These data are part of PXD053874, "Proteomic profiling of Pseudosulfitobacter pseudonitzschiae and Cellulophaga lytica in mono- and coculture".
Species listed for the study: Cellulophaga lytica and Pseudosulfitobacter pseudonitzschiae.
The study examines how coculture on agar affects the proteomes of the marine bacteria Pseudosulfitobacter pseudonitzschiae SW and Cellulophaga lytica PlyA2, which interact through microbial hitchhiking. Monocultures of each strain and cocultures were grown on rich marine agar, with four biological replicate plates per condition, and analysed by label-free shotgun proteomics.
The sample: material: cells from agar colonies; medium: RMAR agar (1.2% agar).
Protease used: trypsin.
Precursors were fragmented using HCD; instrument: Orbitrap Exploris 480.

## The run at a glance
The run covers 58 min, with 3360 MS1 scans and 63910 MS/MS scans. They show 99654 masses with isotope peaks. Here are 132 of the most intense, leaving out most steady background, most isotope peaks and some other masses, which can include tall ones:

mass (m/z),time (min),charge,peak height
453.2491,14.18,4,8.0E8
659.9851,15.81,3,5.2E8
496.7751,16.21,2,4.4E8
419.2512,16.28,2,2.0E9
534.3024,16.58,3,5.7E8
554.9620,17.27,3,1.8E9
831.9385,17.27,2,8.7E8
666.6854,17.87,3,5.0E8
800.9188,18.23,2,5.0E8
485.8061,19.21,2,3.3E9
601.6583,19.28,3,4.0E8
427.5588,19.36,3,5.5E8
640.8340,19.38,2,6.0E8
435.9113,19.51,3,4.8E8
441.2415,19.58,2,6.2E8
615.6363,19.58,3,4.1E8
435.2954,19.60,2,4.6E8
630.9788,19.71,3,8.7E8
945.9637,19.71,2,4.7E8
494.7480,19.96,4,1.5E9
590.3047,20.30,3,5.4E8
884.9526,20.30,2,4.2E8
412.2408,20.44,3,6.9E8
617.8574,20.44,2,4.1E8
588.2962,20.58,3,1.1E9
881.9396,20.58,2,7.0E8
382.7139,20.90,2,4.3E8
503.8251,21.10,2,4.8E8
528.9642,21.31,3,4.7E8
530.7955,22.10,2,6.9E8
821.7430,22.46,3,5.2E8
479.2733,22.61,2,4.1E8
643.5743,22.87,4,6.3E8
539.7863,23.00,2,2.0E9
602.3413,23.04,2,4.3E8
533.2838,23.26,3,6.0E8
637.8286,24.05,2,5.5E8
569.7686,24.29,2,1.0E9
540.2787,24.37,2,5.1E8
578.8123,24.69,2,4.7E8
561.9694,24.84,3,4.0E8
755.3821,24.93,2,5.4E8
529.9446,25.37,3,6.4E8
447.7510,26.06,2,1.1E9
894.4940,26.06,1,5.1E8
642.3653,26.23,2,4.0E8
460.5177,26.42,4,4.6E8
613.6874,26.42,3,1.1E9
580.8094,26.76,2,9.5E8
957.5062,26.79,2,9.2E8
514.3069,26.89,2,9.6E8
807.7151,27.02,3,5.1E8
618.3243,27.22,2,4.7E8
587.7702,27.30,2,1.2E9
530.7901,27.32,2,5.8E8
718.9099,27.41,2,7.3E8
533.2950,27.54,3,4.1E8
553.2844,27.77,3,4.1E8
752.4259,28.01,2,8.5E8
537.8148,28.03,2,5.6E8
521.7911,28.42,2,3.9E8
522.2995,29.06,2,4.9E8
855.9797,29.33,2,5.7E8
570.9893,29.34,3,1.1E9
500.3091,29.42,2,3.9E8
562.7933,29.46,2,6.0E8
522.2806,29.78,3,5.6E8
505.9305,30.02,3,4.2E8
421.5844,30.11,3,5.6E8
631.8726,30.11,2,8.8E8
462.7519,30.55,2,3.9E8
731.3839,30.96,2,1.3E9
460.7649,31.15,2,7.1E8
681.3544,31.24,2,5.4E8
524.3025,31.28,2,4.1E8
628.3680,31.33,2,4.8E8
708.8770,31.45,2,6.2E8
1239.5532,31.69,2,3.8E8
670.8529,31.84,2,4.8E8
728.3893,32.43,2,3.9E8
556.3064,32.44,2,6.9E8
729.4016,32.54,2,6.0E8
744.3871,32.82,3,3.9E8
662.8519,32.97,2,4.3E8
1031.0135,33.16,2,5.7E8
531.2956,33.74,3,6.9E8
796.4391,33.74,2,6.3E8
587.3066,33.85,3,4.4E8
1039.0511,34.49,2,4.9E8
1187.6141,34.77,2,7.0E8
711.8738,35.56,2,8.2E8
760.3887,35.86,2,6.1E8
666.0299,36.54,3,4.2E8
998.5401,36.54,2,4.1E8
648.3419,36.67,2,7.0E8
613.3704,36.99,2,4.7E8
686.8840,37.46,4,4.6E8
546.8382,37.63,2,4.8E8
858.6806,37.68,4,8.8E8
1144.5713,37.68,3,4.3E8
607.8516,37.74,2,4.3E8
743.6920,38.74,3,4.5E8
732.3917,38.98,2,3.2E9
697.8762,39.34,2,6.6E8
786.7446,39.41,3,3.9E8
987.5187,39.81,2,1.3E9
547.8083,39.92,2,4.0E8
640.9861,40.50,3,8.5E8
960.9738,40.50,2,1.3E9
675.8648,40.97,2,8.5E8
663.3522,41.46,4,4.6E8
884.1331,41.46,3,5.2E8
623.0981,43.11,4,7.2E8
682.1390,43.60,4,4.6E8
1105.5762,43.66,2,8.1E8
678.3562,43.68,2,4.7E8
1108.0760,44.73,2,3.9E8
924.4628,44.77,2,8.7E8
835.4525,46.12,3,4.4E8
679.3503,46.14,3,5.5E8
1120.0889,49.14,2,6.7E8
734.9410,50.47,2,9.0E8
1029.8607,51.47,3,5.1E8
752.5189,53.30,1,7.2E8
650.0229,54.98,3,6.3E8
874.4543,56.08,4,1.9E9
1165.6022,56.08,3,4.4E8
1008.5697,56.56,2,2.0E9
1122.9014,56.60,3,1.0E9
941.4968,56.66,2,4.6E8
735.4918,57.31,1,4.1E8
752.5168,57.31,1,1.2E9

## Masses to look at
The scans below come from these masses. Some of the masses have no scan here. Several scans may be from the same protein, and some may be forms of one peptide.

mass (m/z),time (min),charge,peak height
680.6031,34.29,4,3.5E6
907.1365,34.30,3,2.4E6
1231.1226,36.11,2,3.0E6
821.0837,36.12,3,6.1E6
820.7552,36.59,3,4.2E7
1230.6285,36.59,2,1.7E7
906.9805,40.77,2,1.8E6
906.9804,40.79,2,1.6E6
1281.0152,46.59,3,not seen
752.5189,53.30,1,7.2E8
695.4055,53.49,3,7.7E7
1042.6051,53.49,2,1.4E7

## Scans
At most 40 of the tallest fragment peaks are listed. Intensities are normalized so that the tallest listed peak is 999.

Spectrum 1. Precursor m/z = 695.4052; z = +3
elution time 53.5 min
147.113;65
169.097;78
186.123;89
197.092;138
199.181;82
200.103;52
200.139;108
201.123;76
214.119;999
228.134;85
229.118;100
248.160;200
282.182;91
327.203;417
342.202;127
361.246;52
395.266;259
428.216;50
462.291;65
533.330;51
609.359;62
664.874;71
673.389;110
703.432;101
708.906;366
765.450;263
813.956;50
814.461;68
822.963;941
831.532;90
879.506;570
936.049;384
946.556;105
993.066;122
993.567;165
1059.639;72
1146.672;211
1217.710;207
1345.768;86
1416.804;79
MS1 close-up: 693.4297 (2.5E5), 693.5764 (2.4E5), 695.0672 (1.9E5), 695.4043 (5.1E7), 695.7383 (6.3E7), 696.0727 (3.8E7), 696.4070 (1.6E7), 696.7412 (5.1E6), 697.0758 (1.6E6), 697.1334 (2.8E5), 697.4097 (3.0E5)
Peptide call: VNLIDIAQASLDKGLATITK
Match confidence: 99%
From: 3-hydroxybutyryl-CoA dehydrogenase (Celly_3277, F0RF77)
Marked peaks: y1 147.113, a2 186.123, b2-NH3 197.092, int(AQ) 200.103, int(NL-CO) 200.139, int(SL) 201.123, b2 214.119, int(NL) 228.134, int(ID) 229.118, y2 248.160, b3 327.203, int(LID) 342.202, y3 361.246, int(DIAQ) 428.216, y4 462.291, y5 533.330, y12++ 609.359, y13-NH3++ 664.874, y13++ 673.389, y7 703.432, y14++ 708.906, y15++ 765.450, y16-H2O++ 813.956, y16-H2O++ 13C 814.461, y16++ 822.963, y8 831.532, y17++ 879.506, y18++ 936.049, y9 946.556, y19++ 993.066, y19++ 13C 993.567, y10 1059.639, y11 1146.672, y12 1217.710, y13 1345.768, y14 1416.804

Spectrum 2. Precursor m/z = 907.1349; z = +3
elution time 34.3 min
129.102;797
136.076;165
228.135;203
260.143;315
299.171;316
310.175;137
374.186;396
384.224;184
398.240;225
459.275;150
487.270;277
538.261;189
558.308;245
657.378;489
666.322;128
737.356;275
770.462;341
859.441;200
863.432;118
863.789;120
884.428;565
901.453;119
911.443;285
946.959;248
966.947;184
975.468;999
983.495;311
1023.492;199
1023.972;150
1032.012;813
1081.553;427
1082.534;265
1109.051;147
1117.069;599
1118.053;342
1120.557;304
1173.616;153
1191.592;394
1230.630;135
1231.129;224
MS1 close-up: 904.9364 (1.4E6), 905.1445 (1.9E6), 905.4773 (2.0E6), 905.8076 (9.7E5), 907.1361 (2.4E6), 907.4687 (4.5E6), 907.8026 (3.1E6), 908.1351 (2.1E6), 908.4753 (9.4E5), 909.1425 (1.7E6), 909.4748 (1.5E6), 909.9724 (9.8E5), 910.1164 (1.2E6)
Peptide call: MKNIAVIGAGTMGNGIAHVFAQNNYK
Match confidence: 99%
From: 3-hydroxybutyryl-CoA dehydrogenase (Celly_3277, F0RF77)
Marked peaks: y1-H2O 129.102, Y immonium 136.076, int(NI) 228.135, b2 260.143, int(NIA) 299.171, y2 310.175, b3 374.186, int(NIAV) 398.240, a4 459.275, b4 487.270, y4 538.261, b5 558.308, b6 657.378, y5 666.322, y6 737.356, b7 770.462, y7 884.428, precursor-NH3+++ 901.453, y17++ 911.443, y18++ 946.959, y19-NH3++ 966.947, y19++ 975.468, y8 983.495, y20-NH3++ 1023.492, y20++ 1032.012, y21++ 1081.553, y22++ 1117.069, y9 1120.557, y23++ 1173.616, y10 1191.592, y24++ 1230.630, y24++ 13C 1231.129

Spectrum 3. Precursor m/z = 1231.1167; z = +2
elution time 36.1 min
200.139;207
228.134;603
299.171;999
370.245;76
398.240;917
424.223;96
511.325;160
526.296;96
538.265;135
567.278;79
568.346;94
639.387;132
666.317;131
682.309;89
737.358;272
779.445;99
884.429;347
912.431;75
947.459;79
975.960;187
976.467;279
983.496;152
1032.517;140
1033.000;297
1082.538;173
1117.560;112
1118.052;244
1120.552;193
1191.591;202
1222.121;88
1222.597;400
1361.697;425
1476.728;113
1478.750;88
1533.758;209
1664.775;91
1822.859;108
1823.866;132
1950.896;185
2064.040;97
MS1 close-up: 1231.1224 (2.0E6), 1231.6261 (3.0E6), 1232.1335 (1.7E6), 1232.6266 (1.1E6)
Relative to scan 2, the neutral mass is about 258.16 Da lighter. The peaks in common include that scan's y4, y5, y6, y7, y8, y9 and y10.
Peptide call: NIAVIGAGTMGN[+0.9840]GIAHVFAQNNYK
Match confidence: 99%
From: 3-hydroxybutyryl-CoA dehydrogenase (Celly_3277, F0RF77)
Marked peaks: a2 200.139, b2 228.134, b3 299.171, a4 370.245, b4 398.240, y3 424.223, b5 511.325, y4 538.265, b6 568.346, b7 639.387, y5 666.317, y6 737.358, b9-H2O 779.445, y7 884.429, y18++ 947.459, y19++ 975.960, y19++ 13C 976.467, y8 983.496, y20++ 1032.517, b12-H2O 1082.538, y22++ 1117.560, y22++ 13C 1118.052, y9 1120.552, y10 1191.591, precursor-H2O++ 1222.121, precursor-NH3++ 1222.597, y12 1361.697, y13 1476.728, b16 1478.750, y14 1533.758, y15 1664.775, y17 1822.859, y17 13C 1823.866, y19 1950.896

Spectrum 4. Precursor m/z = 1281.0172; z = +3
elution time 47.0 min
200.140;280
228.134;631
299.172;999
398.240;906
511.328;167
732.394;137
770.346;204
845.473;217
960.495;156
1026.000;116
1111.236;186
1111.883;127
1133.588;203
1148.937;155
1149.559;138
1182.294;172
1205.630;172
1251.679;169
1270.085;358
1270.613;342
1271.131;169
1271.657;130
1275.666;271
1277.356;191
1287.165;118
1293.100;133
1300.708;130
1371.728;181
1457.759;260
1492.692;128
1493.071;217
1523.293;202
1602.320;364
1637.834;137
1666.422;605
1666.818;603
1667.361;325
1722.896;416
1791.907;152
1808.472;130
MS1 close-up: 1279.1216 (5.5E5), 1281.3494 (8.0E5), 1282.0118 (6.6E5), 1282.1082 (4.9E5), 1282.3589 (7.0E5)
Relative to scan 3, this peptide measures about 1379.81 Da heavier. The peaks in common include that scan's b2, b3, b4 and b5.
Peptide call: NIAVIGAGTMGNGIAHVFAQNNYKVNLIDIAQASLDK
Match confidence: 90%
From: 3-hydroxybutyryl-CoA dehydrogenase (Celly_3277, F0RF77)
Marked peaks: a2 200.140, b2 228.134, b3 299.172, b4 398.240, b5 511.328, y7 732.394, y8 845.473, y9 960.495, y12 1300.708, y25++ 1371.728

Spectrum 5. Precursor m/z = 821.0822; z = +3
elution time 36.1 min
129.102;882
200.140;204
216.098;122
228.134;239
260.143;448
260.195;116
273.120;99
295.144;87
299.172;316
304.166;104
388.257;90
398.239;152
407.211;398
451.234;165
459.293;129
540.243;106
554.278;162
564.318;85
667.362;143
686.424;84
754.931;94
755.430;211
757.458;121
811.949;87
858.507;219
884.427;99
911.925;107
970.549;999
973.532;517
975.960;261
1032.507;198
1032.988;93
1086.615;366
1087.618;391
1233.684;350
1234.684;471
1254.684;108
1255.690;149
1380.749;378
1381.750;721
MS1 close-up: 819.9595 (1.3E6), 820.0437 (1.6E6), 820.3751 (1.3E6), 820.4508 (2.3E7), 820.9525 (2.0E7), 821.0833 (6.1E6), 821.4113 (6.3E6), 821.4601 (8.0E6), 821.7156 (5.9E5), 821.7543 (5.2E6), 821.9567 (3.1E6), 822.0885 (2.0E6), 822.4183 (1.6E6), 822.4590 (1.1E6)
The same neutral mass as scan 3, at another charge and at about the same time. The peaks in common include scan 3's b2, b3, b4, y7, y19++ and y20++.
Peptide call: NIAVIGAGTMGN[+0.9840]GIAHVFAQNNYK
Match confidence: 70%
From: 3-hydroxybutyryl-CoA dehydrogenase (Celly_3277, F0RF77), if the peptide is right
Marked peaks: y1-H2O 129.102, a2 200.140, b2 228.134, b3 299.172, b4 398.239, y7 884.427, y17++ 911.925, y19++ 975.960, y20++ 1032.507

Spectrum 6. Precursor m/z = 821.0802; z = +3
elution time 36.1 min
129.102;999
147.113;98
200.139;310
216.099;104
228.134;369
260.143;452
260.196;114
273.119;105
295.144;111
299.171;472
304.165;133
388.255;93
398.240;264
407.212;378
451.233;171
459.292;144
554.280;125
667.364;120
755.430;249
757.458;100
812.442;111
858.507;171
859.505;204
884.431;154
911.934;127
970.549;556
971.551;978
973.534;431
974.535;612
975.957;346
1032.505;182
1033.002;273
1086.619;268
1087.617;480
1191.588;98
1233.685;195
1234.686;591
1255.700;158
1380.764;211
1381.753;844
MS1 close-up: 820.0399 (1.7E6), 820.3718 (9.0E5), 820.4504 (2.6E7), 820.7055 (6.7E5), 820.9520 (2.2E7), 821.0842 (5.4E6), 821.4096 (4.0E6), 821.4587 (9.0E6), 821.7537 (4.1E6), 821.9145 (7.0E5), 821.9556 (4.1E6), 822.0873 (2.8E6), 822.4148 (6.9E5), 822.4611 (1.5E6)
The same neutral mass as scan 3, in a different charge state and at about the same time. Recurring here: scan 3's b2, b3, b4, y7, y10, y19++ and y20++.
Peptide call: NIAVIGAGTMGN[+0.9840]GIAHVFAQNNYK
Match confidence: 75%
From: 3-hydroxybutyryl-CoA dehydrogenase (Celly_3277, F0RF77), if the peptide is right
Marked peaks: y1-H2O 129.102, y1 147.113, a2 200.139, b2 228.134, b3 299.171, b4 398.240, y7 884.431, y17++ 911.934, y19++ 975.957, y20++ 1032.505, y20++ 13C 1033.002, y10 1191.588

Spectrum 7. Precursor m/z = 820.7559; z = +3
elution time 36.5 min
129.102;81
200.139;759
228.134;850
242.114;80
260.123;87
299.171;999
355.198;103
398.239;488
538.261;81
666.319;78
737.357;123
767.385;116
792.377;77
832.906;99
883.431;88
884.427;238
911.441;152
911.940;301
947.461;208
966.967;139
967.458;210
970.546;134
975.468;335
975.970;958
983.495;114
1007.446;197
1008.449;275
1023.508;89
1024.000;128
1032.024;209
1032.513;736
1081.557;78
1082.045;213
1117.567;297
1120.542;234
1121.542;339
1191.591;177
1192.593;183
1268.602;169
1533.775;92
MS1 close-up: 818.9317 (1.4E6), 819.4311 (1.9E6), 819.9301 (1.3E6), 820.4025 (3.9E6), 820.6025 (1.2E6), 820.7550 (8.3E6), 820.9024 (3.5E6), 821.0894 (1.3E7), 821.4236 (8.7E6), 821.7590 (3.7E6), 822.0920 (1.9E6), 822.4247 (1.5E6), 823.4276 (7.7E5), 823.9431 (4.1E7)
Against scan 3, this peptide measures about 0.97 Da lighter. Shared peaks include scan 3's b3, b4, y4, y5, y6, y7, y8 and y10. Moved by the same mass, divided by the ion's charge: scan 3's y19++ to 975.468.
Peptide call: NIAVIGAGTMGNGIAHVFAQNNYK
Match confidence: 99%
From: 3-hydroxybutyryl-CoA dehydrogenase (Celly_3277, F0RF77)
Marked peaks: y1-H2O 129.102, a2 200.139, b2 228.134, b3 299.171, b4 398.239, y4 538.261, y5 666.319, y6 737.357, y7 884.427, y17++ 911.441, y17++ 13C 911.940, y19++ 975.468, y8 983.495, y10 1191.591, y10 13C 1192.593

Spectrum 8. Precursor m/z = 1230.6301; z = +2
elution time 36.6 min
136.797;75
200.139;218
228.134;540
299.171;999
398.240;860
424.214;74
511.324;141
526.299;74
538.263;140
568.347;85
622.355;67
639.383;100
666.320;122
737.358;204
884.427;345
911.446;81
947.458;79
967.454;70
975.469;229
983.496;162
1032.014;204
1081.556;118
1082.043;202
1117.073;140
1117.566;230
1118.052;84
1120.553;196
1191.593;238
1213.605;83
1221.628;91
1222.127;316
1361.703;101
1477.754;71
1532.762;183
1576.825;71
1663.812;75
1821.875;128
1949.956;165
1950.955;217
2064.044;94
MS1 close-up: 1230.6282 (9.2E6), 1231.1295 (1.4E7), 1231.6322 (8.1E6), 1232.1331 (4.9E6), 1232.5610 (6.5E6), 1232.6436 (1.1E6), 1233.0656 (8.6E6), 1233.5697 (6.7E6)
The same neutral mass as scan 7, at another charge and at about the same time. Recurring here: scan 7's y4, y5, y6, y7, y8, y10, y17++ and y19++.
Peptide call: NIAVIGAGTMGNGIAHVFAQNNYK
Match confidence: 99%
From: 3-hydroxybutyryl-CoA dehydrogenase (Celly_3277, F0RF77)
Marked peaks: a2 200.139, b2 228.134, b3 299.171, b4 398.240, b5 511.324, y4 538.263, b6 568.347, b7-NH3 622.355, b7 639.383, y5 666.320, y6 737.358, y7 884.427, y17++ 911.446, y19++ 975.469, y8 983.496, y20++ 1032.014, y21++ 1081.556, y22++ 1117.073, y22++ 13C 1117.566, y9 1120.553, y10 1191.593, precursor-H2O++ 1221.628, y12 1361.703, b16 1477.754, y14 1532.762, b17 1576.825, y15 1663.812, y17 1821.875

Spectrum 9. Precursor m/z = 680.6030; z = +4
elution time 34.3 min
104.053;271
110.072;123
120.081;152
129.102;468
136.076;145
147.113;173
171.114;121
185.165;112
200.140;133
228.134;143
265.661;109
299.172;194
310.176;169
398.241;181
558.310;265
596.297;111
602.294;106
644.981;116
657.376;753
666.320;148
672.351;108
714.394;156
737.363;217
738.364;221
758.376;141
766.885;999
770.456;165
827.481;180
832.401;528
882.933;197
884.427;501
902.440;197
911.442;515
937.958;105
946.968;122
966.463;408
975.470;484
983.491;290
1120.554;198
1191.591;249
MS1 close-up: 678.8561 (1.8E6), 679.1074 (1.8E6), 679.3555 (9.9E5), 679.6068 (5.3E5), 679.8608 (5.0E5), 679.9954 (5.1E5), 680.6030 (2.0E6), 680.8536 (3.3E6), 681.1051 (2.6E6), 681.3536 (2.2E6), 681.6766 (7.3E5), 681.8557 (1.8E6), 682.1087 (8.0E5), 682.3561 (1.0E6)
The same neutral mass as scan 2, at another charge and at about the same time. Recurring here: scan 2's y6, y7, y8, y9, y10, y17++, y18++ and y19++.
Peptide call: MKNIAVIGAGTMGNGIAHVFAQNNYK
Match confidence: 99%
From: 3-hydroxybutyryl-CoA dehydrogenase (Celly_3277, F0RF77)
Marked peaks: M immonium 104.053, H immonium 110.072, F immonium 120.081, y1-H2O 129.102, Y immonium 136.076, y1 147.113, int(AV) 171.114, int(NI-CO) 200.140, int(NI) 228.134, int(NIA) 299.172, y2 310.176, int(NIAV) 398.241, b5 558.310, y10++ 596.297, b6 657.376, y5 666.320, y6 737.363, y13++ 738.364, y14-NH3++ 758.376, y14++ 766.885, b7 770.456, b8 827.481, y15++ 832.401, y16++ 882.933, y7 884.427, y17-H2O++ 902.440, y17++ 911.442, y18-H2O++ 937.958, y18++ 946.968, y8-NH3 966.463, y19++ 975.470, y8 983.491, y9 1120.554, y10 1191.591

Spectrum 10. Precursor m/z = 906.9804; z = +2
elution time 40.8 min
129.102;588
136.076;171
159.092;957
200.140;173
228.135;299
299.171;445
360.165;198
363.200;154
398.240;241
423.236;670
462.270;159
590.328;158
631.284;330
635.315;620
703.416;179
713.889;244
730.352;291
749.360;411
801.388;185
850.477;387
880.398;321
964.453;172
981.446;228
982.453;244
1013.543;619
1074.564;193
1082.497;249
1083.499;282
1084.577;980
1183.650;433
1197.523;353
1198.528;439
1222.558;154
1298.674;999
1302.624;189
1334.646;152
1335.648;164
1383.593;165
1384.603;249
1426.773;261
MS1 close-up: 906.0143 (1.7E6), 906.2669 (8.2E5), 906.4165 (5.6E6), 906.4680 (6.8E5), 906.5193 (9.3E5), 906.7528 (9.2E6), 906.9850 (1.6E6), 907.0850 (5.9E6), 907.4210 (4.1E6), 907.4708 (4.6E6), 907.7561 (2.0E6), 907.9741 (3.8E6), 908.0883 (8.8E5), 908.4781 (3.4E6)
Against scan 8, the neutral mass is about 647.30 Da lighter. Shared peaks include that scan's b2, b3 and b4.
Peptide call: NIAVIGAGTMGNGIAHVFA
Match confidence: 60%
From: 3-hydroxybutyryl-CoA dehydrogenase (Celly_3277, F0RF77), if the peptide is right
Marked peaks: a2 200.140, b2 228.135, b3 299.171, b4 398.240, y14 1302.624

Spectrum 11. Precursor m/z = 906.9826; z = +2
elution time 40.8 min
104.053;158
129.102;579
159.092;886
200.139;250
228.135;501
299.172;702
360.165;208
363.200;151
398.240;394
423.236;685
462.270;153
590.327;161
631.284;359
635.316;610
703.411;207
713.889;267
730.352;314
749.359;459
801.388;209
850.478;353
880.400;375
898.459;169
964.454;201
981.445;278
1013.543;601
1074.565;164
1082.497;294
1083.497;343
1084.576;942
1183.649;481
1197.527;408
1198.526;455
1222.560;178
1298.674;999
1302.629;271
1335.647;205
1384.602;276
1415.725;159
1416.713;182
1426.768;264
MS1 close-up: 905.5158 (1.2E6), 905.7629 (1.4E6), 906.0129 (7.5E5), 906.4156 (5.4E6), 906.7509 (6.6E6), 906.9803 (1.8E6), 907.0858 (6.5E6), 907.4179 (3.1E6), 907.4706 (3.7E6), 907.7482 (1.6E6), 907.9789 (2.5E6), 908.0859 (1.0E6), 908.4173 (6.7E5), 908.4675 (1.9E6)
Against scan 8, the neutral mass is about 647.29 Da lighter. Shared peaks include scan 8's b2, b3 and b4.
Peptide call: NIAVIGAGTMGNGIAHVFA
Match confidence: 60%
From: 3-hydroxybutyryl-CoA dehydrogenase (Celly_3277, F0RF77), if the peptide is right
Marked peaks: M immonium 104.053, a2 200.139, b2 228.135, b3 299.172, b4 398.240, precursor-NH3++ 898.459, y14 1302.629, y15 1415.725

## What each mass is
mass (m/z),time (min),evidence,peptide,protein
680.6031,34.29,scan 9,MKNIAVIGAGTMGNGIAHVFAQNNYK,3-hydroxybutyryl-CoA dehydrogenase (F0RF77)
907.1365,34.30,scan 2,MKNIAVIGAGTMGNGIAHVFAQNNYK,3-hydroxybutyryl-CoA dehydrogenase (F0RF77)
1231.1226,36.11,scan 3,NIAVIGAGTMGN[+0.9840]GIAHVFAQNNYK,3-hydroxybutyryl-CoA dehydrogenase (F0RF77)
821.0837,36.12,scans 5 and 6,NIAVIGAGTMGN[+0.9840]GIAHVFAQNNYK (uncertain),"3-hydroxybutyryl-CoA dehydrogenase (F0RF77), if the peptide is right"
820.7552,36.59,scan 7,NIAVIGAGTMGNGIAHVFAQNNYK,3-hydroxybutyryl-CoA dehydrogenase (F0RF77)
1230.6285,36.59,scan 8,NIAVIGAGTMGNGIAHVFAQNNYK,3-hydroxybutyryl-CoA dehydrogenase (F0RF77)
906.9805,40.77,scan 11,NIAVIGAGTMGNGIAHVFA (uncertain),"3-hydroxybutyryl-CoA dehydrogenase (F0RF77), if the peptide is right"
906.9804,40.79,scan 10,NIAVIGAGTMGNGIAHVFA (uncertain),"3-hydroxybutyryl-CoA dehydrogenase (F0RF77), if the peptide is right"
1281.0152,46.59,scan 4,NIAVIGAGTMGNGIAHVFAQNNYKVNLIDIAQASLDK,3-hydroxybutyryl-CoA dehydrogenase (F0RF77)
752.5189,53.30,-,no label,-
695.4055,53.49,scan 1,VNLIDIAQASLDKGLATITK,3-hydroxybutyryl-CoA dehydrogenase (F0RF77)
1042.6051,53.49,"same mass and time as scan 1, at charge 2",VNLIDIAQASLDKGLATITK,3-hydroxybutyryl-CoA dehydrogenase (F0RF77)

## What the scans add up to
- Scans 1, 2, 3, 4, 7, 8 and 9: 4 peptides of 3-hydroxybutyryl-CoA dehydrogenase (Celly_3277, F0RF77). These scans cover residues 1-46 of its 296 residues. Scans 5, 6, 10 and 11 may belong here too.